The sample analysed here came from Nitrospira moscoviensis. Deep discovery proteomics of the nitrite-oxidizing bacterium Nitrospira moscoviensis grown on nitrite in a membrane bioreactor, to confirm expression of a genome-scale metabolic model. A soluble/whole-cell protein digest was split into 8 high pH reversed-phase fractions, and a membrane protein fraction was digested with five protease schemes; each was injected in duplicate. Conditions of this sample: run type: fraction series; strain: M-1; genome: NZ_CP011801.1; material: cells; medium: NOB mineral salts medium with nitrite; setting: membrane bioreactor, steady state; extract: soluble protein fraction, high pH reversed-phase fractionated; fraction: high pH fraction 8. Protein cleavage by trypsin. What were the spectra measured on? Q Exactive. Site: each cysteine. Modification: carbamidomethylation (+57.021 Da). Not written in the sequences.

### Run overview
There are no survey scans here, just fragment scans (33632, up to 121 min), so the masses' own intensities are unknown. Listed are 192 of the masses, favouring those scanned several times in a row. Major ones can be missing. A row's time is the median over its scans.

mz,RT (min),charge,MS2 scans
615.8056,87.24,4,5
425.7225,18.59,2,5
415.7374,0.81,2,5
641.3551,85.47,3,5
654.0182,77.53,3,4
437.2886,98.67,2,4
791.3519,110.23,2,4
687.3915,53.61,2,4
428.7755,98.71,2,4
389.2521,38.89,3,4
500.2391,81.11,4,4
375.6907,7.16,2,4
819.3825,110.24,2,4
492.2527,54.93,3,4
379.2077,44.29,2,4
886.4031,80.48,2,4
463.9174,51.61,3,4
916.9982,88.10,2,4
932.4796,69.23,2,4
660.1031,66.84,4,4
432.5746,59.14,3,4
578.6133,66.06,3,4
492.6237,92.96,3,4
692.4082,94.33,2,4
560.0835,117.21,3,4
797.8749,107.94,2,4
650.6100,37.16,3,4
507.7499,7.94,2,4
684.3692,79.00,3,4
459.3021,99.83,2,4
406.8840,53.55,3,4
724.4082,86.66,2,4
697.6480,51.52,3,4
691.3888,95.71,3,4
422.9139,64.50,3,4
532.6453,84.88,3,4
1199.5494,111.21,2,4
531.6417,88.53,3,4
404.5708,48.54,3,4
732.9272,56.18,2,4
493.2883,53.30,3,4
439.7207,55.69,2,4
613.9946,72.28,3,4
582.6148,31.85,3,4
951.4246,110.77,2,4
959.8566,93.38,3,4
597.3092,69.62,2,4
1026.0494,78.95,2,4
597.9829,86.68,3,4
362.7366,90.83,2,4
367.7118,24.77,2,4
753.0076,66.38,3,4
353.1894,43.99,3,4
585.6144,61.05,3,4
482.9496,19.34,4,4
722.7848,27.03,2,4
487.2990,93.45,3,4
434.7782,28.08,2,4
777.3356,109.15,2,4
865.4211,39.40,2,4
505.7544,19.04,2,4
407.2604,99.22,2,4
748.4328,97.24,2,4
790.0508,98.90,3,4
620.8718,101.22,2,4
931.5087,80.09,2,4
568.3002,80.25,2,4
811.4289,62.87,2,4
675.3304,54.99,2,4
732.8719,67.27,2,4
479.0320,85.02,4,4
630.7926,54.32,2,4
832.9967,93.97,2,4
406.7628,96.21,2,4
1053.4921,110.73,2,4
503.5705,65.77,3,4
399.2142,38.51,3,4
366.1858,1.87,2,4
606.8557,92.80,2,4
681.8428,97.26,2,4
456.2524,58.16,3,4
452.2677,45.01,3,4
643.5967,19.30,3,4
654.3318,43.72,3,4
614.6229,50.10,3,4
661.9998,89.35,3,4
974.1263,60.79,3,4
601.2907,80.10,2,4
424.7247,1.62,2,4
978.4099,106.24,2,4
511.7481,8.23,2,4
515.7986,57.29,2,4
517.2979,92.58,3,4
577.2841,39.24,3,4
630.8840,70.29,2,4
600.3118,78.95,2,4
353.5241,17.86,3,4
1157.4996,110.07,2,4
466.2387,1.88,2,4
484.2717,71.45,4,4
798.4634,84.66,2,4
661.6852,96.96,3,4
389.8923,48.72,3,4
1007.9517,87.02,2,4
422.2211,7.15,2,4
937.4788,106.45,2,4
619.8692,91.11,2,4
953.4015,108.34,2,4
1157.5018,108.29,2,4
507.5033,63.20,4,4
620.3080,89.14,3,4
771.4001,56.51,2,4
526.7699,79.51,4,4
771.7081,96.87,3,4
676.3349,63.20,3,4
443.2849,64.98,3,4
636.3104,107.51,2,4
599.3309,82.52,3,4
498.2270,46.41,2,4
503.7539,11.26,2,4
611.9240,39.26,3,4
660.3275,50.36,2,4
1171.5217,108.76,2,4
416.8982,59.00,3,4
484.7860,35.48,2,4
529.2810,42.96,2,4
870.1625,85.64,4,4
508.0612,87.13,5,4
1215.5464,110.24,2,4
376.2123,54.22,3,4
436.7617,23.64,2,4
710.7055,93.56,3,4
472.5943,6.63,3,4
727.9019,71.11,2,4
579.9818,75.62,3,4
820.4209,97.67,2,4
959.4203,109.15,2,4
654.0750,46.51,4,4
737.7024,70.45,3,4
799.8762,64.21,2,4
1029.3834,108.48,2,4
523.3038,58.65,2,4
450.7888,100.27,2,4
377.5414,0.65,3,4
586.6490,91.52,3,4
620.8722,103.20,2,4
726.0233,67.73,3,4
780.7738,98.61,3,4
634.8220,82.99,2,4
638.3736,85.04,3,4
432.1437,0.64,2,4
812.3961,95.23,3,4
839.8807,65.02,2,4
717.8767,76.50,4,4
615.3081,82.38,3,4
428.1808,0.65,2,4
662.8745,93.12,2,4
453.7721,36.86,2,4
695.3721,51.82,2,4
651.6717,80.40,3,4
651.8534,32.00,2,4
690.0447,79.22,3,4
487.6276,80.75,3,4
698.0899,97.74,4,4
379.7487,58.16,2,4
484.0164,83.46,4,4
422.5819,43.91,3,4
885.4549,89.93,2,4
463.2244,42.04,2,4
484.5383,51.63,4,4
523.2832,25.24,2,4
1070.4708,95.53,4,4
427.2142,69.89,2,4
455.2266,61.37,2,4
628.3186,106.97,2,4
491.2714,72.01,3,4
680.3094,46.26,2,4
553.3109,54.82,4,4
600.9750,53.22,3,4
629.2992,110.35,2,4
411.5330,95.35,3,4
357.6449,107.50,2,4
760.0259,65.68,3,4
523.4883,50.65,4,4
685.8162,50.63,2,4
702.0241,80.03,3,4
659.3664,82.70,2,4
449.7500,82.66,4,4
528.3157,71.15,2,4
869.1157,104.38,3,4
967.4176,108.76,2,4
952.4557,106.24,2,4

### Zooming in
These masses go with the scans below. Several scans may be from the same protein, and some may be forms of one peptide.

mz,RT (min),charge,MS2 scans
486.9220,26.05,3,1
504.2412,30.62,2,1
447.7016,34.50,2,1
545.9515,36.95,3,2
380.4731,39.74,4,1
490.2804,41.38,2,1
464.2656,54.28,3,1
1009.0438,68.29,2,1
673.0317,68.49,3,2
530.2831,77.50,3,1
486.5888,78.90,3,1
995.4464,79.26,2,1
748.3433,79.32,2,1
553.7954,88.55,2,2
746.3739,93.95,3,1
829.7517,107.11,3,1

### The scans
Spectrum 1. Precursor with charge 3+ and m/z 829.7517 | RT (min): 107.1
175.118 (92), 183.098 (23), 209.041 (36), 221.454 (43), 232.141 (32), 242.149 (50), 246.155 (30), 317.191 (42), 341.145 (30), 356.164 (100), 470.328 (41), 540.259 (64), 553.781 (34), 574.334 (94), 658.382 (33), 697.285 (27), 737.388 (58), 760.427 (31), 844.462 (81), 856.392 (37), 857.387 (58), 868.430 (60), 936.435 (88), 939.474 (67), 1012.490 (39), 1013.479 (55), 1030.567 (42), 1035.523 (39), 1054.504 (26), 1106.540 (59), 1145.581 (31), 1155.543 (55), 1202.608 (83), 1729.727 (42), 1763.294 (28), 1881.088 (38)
Likeliest peptide: LPYAAASFDVALLTDAMYSAIAGR (good)
Protein: Methyltransferase type 11 domain-containing protein (NITMOv2_2450, A0A0K2GD39)
Assignments: y1 at 175.118, y2 at 232.141, internal IAG at 242.149, y6 at 574.334, y7 at 737.388, y8 at 868.430, b9 at 936.435, y9 at 939.474, b10 at 1035.523, y10 at 1054.504, b11 at 1106.540, y11 at 1155.543

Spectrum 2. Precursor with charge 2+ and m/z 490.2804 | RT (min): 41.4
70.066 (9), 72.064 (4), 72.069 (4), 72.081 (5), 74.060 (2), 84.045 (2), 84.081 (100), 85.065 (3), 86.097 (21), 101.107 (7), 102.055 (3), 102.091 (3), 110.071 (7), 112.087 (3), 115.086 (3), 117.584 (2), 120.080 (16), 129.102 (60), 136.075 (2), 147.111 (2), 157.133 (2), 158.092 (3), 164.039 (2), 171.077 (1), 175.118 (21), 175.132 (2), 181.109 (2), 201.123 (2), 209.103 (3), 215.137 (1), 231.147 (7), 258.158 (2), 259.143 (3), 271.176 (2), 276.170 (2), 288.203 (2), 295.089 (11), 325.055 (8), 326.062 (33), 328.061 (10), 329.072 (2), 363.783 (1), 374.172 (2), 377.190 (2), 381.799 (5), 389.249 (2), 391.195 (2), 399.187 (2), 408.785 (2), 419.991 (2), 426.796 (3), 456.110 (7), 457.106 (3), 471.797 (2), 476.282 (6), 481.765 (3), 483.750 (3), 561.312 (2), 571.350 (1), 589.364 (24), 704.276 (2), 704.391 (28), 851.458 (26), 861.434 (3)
Likeliest peptide: KFDLSTLR (firm)
Protein: Acetate--CoA ligase (acsA, A0A0K2GF43)
Assignments: imm. T at 74.060, imm. K-NH3 at 84.081, imm. L/I at 86.097, a1 at 101.107, imm. R-NH3 at 112.087, imm. F at 120.080, y1-NH3 at 158.092, y1 at 175.118, b2-H2O at 258.158, b2-NH3 at 259.143, y2-NH3 at 271.176, b2 at 276.170, y2 at 288.203, b3-NH3 at 374.172, y3 at 389.249, b3 at 391.195, y4 at 476.282, precursor-NH3++ at 481.765, y5-H2O at 571.350, y5 at 589.364, y6 at 704.391, y7 at 851.458

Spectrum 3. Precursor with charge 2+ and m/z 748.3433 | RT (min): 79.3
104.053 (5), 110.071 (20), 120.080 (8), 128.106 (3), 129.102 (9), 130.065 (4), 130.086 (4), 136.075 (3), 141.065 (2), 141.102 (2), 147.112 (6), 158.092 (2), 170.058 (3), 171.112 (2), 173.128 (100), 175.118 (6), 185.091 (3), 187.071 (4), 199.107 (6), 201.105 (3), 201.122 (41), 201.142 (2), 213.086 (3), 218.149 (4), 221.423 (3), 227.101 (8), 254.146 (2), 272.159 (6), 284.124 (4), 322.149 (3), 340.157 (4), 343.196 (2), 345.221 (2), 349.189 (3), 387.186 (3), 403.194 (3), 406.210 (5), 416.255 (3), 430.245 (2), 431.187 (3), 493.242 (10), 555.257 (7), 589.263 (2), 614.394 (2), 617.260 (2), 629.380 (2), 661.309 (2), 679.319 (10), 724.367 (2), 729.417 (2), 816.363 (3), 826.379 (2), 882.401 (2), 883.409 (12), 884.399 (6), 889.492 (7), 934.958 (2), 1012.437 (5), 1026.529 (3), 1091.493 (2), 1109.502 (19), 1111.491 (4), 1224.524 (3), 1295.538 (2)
Likeliest peptide: SIADPEGFWSGMAK (firm)
Protein: Acetate--CoA ligase (acsA, A0A0K2GF43)
Assignments: imm. M at 104.053, imm. F at 120.080, y1-H2O at 129.102, y1-NH3 at 130.086, y1 at 147.112, a2 at 173.128, internal DP-CO at 185.091, internal AD at 187.071, internal PE-CO at 199.107, b2 at 201.122, internal DP at 213.086, y2 at 218.149, internal PE at 227.101, b3-H2O at 254.146, b3 at 272.159, internal ADP at 284.124, y3 at 349.189, b4 at 387.186, y4 at 406.210, internal PEGF at 431.187, y5 at 493.242, y10++ at 555.257, y6-H2O at 661.309, y6 at 679.319, y8 at 883.409, y10-H2O at 1091.493, y10 at 1109.502, y11 at 1224.524

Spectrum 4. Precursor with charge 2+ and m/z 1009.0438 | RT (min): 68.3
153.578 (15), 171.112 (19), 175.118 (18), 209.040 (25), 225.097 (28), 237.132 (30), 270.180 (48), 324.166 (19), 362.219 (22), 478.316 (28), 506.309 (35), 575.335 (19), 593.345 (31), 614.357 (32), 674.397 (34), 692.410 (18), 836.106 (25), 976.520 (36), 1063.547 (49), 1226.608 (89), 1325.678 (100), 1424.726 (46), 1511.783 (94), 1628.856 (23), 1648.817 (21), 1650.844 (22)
Likeliest peptide: IGVVHSVVYSGFSAPALASR (firm)
Protein: Acetate--CoA ligase (acsA, A0A0K2GF43)
Assignments: b2 at 171.112, y1 at 175.118, internal HS at 225.097, internal VH at 237.132, b3 at 270.180, internal VHS at 324.166, b5 at 506.309, b6-H2O at 575.335, b6 at 593.345, y6 at 614.357, b7-H2O at 674.397, b7 at 692.410, y10 at 976.520, y11 at 1063.547, y12 at 1226.608, y13 at 1325.678, y14 at 1424.726, y15 at 1511.783, y16 at 1648.817

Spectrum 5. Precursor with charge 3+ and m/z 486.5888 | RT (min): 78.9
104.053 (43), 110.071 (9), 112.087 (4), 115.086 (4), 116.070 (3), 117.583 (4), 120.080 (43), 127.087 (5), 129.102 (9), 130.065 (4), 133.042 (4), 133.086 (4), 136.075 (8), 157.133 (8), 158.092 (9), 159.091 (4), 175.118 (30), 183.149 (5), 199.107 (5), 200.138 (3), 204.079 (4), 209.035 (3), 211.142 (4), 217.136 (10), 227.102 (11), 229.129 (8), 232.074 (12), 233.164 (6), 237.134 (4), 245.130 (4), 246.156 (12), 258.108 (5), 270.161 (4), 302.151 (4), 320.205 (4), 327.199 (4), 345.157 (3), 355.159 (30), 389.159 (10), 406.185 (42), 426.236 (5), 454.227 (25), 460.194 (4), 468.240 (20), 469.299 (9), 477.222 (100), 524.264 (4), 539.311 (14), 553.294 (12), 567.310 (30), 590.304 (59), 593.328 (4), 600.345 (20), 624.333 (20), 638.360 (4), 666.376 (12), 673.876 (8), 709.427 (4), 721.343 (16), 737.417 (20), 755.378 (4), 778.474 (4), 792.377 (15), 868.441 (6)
Likeliest peptide: IPEQVVAMLACAR (firm)
Protein: Acetate--CoA ligase (acsA, A0A0K2GF43)
Assignments: imm. M at 104.053, imm. R-NH3 at 112.087, imm. C(cam) at 133.042, y1-NH3 at 158.092, y1 at 175.118, a2 at 183.149, internal PE-CO at 199.107, internal AC-CO at 204.079, b2 at 211.142, internal ML-CO at 217.136, internal PE at 227.102, y2-NH3 at 229.129, internal AC at 232.074, internal ML at 245.130, y2 at 246.156, internal EQ at 258.108, internal VAM at 302.151, internal QVV at 327.199, internal LAC at 345.157, internal PEQ at 355.159, y3-NH3 at 389.159, y3 at 406.185, internal PEQV at 454.227, y4-NH3 at 460.194, b4 at 468.240, y4 at 477.222, internal PEQVV at 553.294, b5 at 567.310, y5 at 590.304, internal PEQVVA at 624.333, b6 at 666.376, y6 at 721.343, b7 at 737.417, y7 at 792.377, b8 at 868.441

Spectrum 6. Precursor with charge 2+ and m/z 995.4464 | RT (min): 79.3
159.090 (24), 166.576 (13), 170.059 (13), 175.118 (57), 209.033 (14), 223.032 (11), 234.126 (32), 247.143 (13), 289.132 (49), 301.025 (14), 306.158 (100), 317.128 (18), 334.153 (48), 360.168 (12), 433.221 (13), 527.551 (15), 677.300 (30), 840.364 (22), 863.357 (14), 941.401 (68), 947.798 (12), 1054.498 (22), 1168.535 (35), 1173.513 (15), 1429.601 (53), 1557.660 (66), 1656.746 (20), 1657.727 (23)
Likeliest peptide: WFVGATCNITYNCLDR (firm)
Protein: Acetate--CoA ligase (acsA, A0A0K2GF43)
Assignments: imm. W at 159.090, y1 at 175.118, internal FV at 247.143, a2 at 306.158, b2 at 334.153, b3 at 433.221, y5 at 677.300, y6 at 840.364, y7 at 941.401, y8 at 1054.498, y9 at 1168.535, y11 at 1429.601, y13 at 1557.660, y14 at 1656.746

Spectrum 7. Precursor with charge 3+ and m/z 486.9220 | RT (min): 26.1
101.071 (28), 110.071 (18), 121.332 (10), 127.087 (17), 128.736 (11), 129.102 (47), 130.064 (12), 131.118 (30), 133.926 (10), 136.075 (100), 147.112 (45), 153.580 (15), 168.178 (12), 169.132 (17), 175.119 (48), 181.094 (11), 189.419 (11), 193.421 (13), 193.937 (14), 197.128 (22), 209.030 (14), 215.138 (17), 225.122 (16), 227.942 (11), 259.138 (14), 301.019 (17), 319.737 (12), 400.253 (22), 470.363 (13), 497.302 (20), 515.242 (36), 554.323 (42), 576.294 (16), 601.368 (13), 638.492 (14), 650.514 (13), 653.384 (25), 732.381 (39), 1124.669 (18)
Likeliest peptide: KADEAYQVGPGPVK (good)
Protein: Pyruvate carboxylase, subunit A (pycA, A0A0K2GAB2)
Assignments: imm. Q at 101.071, y1-H2O at 129.102, imm. Y at 136.075, y1 at 147.112, y4 at 400.253, y5 at 497.302, b5 at 515.242, y6 at 554.323, y7 at 653.384

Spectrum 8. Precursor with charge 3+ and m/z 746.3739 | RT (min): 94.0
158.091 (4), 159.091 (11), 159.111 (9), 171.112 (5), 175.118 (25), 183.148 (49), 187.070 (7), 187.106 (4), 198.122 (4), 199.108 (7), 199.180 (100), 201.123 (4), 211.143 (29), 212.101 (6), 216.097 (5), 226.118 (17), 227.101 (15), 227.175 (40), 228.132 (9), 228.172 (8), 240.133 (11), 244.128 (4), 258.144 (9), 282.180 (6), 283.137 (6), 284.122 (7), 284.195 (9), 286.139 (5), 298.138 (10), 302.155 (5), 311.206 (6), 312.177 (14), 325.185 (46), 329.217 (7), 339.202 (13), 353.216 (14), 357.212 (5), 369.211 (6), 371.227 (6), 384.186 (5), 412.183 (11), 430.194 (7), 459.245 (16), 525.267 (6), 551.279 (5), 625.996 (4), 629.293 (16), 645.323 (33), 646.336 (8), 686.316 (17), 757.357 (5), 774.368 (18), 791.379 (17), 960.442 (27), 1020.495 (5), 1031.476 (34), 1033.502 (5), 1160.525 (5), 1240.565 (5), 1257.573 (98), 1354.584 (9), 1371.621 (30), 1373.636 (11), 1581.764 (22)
Likeliest peptide: ILGSVGEPINPEAWEWFHR (firm)
Protein: Acetate--CoA ligase (acsA, A0A0K2GF43)
Assignments: y1-NH3 at 158.091, imm. W at 159.091, internal SV-CO at 159.111, internal LG at 171.112, y1 at 175.118, internal PI-CO at 183.148, internal GE at 187.070, internal SV at 187.106, internal EP-CO at 199.108, a2 at 199.180, internal PI at 211.143, internal NP at 212.101, internal GSV-H2O at 226.118, internal EP at 227.101, b2 at 227.175, internal IN at 228.132, internal LGS-H2O at 240.133, internal GSV at 244.128, internal LGS at 258.144, internal GEP at 284.122, b3 at 284.195, internal VGE at 286.139, internal PEA at 298.138, y2 at 312.177, internal PIN at 325.185, b4-H2O at 353.216, internal LGSV at 357.212, b4 at 371.227, internal NPEA at 412.183, y3 at 459.245, internal PINPE at 551.279, y9++ at 629.293, y4 at 645.323, y10++ at 686.316, y5 at 774.368, y12++ at 791.379, y6 at 960.442, y7 at 1031.476, y8 at 1160.525, y9-NH3 at 1240.565, y9 at 1257.573, y10-NH3 at 1354.584, y10 at 1371.621, y12 at 1581.764

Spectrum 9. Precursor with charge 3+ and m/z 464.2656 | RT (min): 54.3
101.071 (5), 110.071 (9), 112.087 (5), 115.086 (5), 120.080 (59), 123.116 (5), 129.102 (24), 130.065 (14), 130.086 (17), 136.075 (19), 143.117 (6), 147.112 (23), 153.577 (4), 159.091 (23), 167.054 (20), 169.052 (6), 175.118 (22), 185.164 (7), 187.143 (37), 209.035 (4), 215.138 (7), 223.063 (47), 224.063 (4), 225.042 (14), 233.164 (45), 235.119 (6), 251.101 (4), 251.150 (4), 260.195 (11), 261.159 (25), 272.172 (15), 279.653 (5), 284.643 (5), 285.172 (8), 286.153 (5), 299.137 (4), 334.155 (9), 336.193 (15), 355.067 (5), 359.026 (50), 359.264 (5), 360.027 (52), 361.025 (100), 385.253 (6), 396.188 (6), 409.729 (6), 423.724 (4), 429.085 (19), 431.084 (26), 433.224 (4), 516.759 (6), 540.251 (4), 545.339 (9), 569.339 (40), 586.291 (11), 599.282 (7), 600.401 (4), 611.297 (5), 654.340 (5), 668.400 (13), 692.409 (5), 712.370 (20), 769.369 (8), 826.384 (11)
Likeliest peptide: RKDGELFWVIK (firm)
Protein: Putative Monoheme cytochrome c (NITMOv2_3685, A0A0K2GHH6)
Assignments: imm. R-NH3 at 112.087, imm. F at 120.080, y1-H2O at 129.102, y1-NH3 at 130.086, y1 at 147.112, imm. W at 159.091, y2 at 260.195, b5-H2O++ at 284.643, y3 at 359.264, b7++ at 423.724, b8++ at 516.759, y4 at 545.339, b5 at 586.291, y5 at 692.409

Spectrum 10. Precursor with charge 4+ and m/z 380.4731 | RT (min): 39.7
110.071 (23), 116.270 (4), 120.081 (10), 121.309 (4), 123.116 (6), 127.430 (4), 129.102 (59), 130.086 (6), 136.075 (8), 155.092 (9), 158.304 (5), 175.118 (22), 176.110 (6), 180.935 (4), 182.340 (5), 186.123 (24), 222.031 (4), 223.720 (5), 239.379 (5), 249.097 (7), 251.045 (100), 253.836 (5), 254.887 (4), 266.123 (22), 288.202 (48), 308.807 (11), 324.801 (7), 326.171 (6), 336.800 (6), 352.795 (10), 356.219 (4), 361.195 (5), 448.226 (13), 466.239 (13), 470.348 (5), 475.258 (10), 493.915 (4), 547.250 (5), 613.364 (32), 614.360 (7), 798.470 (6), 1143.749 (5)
Likeliest peptide: HQISIAAGKPLDIR (good)
Protein: Pyruvate carboxylase, subunit A (pycA, A0A0K2GAB2)
Assignments: imm. H at 110.071, y1 at 175.118, b2-NH3 at 249.097, b2 at 266.123, y2 at 288.202, internal PLD at 326.171, b3-H2O at 361.195, b4-H2O at 448.226, b4 at 466.239, y5 at 613.364

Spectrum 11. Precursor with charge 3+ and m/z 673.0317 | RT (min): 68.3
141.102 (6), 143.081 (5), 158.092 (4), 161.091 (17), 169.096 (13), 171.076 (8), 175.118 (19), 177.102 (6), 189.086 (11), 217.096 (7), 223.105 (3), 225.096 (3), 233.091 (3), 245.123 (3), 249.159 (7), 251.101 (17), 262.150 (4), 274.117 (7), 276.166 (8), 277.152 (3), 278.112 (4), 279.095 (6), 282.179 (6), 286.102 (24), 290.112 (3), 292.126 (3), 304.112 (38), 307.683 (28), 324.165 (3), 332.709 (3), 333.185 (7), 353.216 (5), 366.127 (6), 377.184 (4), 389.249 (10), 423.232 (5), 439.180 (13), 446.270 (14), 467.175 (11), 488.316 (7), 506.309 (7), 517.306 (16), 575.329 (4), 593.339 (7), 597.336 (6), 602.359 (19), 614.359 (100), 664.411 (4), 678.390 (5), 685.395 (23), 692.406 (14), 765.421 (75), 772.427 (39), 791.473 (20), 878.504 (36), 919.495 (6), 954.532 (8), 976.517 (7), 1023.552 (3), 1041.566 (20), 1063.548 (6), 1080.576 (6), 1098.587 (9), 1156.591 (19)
The same neutral mass as scan 4, in a different charge state and at about the same time. Shared peaks include that scan's b5, b6, b7, y1, y6, y10 and y11.
Likeliest peptide: IGVVHSVVYSGFSAPALASR (firm)
Protein: Acetate--CoA ligase (acsA, A0A0K2GF43)
Assignments: internal AP-CO at 141.102, y1-NH3 at 158.092, internal AP at 169.096, y1 at 175.118, internal YS-CO at 223.105, internal HS at 225.096, internal YS-H2O at 233.091, y2-NH3 at 245.123, internal YS at 251.101, y2 at 262.150, internal SGF-H2O at 274.117, internal PAL at 282.179, internal SGF at 292.126, y6++ at 307.683, internal VHS at 324.165, y3 at 333.185, internal APAL at 353.216, internal VVHS at 423.232, y4 at 446.270, b5 at 506.309, y5 at 517.306, b6-H2O at 575.329, b6 at 593.339, y6-NH3 at 597.336, y6 at 614.359, a7 at 664.411, y7 at 685.395, b7 at 692.406, y8 at 772.427, b8 at 791.473, y9 at 919.495, b9 at 954.532, y10 at 976.517, b10-H2O at 1023.552, b10 at 1041.566, y11 at 1063.548, b11-H2O at 1080.576, b11 at 1098.587
Likely also present: TSDYIYNVLTR (2+, m/z 672.84): b2 at 189.086, y2 at 276.166, b3 at 304.112, y3 at 389.249, b4 at 467.175, y4 at 488.316, y5 at 602.359, y6 at 765.421, y7 at 878.504, y9 at 1156.591

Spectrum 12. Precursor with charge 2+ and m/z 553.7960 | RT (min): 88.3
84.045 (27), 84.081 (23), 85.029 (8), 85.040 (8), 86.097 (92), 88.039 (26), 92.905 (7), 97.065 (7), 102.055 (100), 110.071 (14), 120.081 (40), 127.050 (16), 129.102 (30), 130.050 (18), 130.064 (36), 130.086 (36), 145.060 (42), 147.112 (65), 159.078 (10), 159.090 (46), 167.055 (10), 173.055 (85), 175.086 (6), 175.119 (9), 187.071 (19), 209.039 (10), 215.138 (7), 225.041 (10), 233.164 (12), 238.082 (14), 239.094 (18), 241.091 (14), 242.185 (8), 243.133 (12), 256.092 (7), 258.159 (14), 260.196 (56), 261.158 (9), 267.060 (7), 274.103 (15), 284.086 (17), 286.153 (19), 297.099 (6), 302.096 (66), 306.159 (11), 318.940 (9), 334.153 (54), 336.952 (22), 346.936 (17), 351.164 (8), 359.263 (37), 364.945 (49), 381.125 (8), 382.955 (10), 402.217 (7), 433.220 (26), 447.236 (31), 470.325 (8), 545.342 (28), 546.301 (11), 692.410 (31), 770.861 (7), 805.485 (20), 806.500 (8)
Against scan 9, this peptide measures about 284.20 Da lighter. Recurring here: that scan's y1, y2, y3, y4 and y5. Shifted by that mass: scan 9's b5 to 302.096 (b3 here).
Likeliest peptide: DGELFWVIK (good)
Protein: Putative Monoheme cytochrome c (NITMOv2_3685, A0A0K2GHH6)
Assignments: imm. E-H2O at 84.045, imm. K-NH3 at 84.081, imm. L/I at 86.097, a1 at 88.039, imm. E at 102.055, imm. F at 120.081, y1-H2O at 129.102, y1-NH3 at 130.086, a2 at 145.060, y1 at 147.112, imm. W at 159.090, b2 at 173.055, internal GE at 187.071, internal EL-CO at 215.138, internal LF-CO at 233.164, y2-H2O at 242.185, internal EL at 243.133, internal WV-CO at 258.159, y2 at 260.196, internal LF at 261.158, a3 at 274.103, b3-H2O at 284.086, internal WV at 286.153, b3 at 302.096, internal FW-CO at 306.159, internal FW at 334.153, y3 at 359.263, internal FWV at 433.220, internal LFW at 447.236, y4 at 545.342, internal LFWV at 546.301, y5 at 692.410, y6 at 805.485

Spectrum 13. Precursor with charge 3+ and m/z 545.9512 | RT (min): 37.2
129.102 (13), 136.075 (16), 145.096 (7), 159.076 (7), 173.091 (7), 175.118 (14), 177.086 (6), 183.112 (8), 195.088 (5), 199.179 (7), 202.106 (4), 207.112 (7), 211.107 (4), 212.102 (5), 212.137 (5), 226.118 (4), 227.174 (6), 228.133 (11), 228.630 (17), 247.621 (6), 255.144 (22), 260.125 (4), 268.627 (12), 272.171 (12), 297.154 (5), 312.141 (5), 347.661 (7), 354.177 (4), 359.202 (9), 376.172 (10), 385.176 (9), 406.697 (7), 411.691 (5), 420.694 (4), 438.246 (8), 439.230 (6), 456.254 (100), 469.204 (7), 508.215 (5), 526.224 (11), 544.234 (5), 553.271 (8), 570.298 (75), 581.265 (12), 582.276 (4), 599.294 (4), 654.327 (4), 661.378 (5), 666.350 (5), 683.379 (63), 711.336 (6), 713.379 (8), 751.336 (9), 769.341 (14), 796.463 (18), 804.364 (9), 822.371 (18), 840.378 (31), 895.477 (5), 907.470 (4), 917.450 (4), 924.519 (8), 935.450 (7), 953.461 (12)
Likeliest peptide: EGKGDGPAGAILNPSPR (firm)
Protein: Putative Monoheme cytochrome c (NITMOv2_3685, A0A0K2GHH6)
Assignments: a2 at 159.076, y1 at 175.118, internal IL-CO at 199.179, internal NP at 212.102, internal GPA at 226.118, internal IL at 227.174, internal LN at 228.133, y4++ at 228.630, y2-NH3 at 255.144, y2 at 272.171, b3-H2O at 297.154, b7-H2O++ at 312.141, b8-H2O++ at 347.661, b4-H2O at 354.177, y3 at 359.202, b9-H2O++ at 376.172, b9++ at 385.176, b10-H2O++ at 411.691, b10++ at 420.694, y4-H2O at 438.246, y4-NH3 at 439.230, y4 at 456.254, b5-H2O at 469.204, b6-H2O at 526.224, b6 at 544.234, y5-NH3 at 553.271, y5 at 570.298, y6-NH3 at 666.350, y6 at 683.379, b9-H2O at 751.336, b9 at 769.341, y7 at 796.463, b10-H2O at 822.371, b10 at 840.378, y9 at 924.519, b11-H2O at 935.450, b11 at 953.461

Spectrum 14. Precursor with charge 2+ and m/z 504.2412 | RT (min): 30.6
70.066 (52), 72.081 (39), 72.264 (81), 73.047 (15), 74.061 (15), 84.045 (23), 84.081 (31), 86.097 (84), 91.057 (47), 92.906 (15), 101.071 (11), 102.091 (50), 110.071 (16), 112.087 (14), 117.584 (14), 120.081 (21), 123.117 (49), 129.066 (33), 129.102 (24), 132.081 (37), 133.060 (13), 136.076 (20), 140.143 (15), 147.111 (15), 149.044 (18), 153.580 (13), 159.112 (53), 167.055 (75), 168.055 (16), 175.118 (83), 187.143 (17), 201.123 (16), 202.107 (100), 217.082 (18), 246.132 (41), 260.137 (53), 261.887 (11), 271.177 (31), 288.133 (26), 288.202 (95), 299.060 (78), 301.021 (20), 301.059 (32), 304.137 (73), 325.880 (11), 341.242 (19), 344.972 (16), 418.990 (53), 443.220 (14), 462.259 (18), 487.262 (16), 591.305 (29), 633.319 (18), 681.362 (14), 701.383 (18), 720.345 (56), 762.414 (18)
Likeliest peptide: TWEETVSR (firm)
Protein: Pyruvate carboxylase, subunit A (pycA, A0A0K2GAB2)
Assignments: imm. V at 72.081, a1 at 74.061, imm. E-H2O at 84.045, imm. R-NH3 at 112.087, y1 at 175.118, a2 at 260.137, b2 at 288.133, y4 at 462.259, y5 at 591.305, y6 at 720.345

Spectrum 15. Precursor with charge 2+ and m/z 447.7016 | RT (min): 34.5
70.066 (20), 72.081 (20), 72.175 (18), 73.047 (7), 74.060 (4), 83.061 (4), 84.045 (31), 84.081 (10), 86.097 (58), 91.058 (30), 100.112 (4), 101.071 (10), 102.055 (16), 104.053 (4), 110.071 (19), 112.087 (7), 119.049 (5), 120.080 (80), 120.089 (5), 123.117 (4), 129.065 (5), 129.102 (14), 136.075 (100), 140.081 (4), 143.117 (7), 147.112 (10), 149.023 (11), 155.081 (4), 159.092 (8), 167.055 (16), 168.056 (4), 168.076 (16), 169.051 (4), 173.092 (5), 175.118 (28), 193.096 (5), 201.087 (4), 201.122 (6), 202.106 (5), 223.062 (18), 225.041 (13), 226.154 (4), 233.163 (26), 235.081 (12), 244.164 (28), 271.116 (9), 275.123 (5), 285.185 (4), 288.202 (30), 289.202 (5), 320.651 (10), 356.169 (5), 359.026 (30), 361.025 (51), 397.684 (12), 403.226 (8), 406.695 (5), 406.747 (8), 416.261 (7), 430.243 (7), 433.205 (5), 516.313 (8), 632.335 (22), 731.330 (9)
Likeliest peptide: YGEDWPK (good)
Protein: Acetate--CoA ligase (acsA, A0A0K2GF43)
Assignments: imm. P at 70.066, imm. E-H2O at 84.045, imm. K-NH3 at 84.081, imm. E at 102.055, y1-H2O at 129.102, imm. Y at 136.075, y1 at 147.112, imm. W at 159.092, a2 at 193.096, y2-H2O at 226.154, y2 at 244.164, y3 at 430.243, y6 at 731.330

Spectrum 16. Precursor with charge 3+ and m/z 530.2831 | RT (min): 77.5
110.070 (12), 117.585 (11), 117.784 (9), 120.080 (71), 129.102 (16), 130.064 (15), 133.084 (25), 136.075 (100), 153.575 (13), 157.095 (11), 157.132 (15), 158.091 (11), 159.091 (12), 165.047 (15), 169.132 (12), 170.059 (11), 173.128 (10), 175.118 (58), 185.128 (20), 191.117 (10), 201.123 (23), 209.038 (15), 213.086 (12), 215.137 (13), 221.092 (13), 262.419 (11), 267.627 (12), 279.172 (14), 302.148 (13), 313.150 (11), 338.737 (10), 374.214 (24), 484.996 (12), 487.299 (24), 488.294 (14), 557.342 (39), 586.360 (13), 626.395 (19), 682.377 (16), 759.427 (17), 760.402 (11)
Likeliest peptide: YGVSIFYTTPTAIR (good)
Protein: Acetate--CoA ligase (acsA, A0A0K2GF43)
Assignments: imm. F at 120.080, internal GV-CO at 129.102, imm. Y at 136.075, internal GV at 157.095, internal AI-CO at 157.132, y1-NH3 at 158.091, internal SI-CO at 173.128, y1 at 175.118, internal AI at 185.128, internal SI at 201.123, b2 at 221.092, y5++ at 279.172, b3-H2O at 302.148, y5 at 557.342, y7 at 759.427

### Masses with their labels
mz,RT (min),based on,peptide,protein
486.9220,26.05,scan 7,KADEAYQVGPGPVK,pycA
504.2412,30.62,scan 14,TWEETVSR,pycA
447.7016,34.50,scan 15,YGEDWPK,acsA
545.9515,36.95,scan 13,EGKGDGPAGAILNPSPR,Putative Monoheme cytochrome c (A0A0K2GHH6)
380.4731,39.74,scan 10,HQISIAAGKPLDIR,pycA
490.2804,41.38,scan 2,KFDLSTLR,acsA
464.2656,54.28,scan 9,RKDGELFWVIK,Putative Monoheme cytochrome c (A0A0K2GHH6)
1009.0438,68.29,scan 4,IGVVHSVVYSGFSAPALASR,acsA
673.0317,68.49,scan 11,IGVVHSVVYSGFSAPALASR,acsA
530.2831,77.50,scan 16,YGVSIFYTTPTAIR,acsA
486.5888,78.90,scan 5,IPEQVVAMLACAR,acsA
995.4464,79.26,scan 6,WFVGATCNITYNCLDR,acsA
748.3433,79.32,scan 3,SIADPEGFWSGMAK,acsA
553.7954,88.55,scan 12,DGELFWVIK,Putative Monoheme cytochrome c (A0A0K2GHH6)
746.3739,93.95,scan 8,ILGSVGEPINPEAWEWFHR,acsA
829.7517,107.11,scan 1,LPYAAASFDVALLTDAMYSAIAGR,Methyltransferase type 11 domain-containing protein (A0A0K2GD39)

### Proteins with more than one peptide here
- Scans 2, 3, 4, 5, 6, 8, 11, 15 and 16: 8 peptides of Acetate--CoA ligase (acsA, A0A0K2GF43). These scans cover residues 37-50, 71-86, 144-176, 349-362 and 367-400 of its 629 residues.
- Scans 7, 10 and 14: 3 peptides of Pyruvate carboxylase, subunit A (pycA, A0A0K2GAB2). These scans cover residues 69-82, 335-348 and 419-426 of its 497 residues.
- Scans 9, 12 and 13: 3 peptides of Putative Monoheme cytochrome c (NITMOv2_3685, A0A0K2GHH6). These scans cover residues 76-92 and 103-113 of its 149 residues.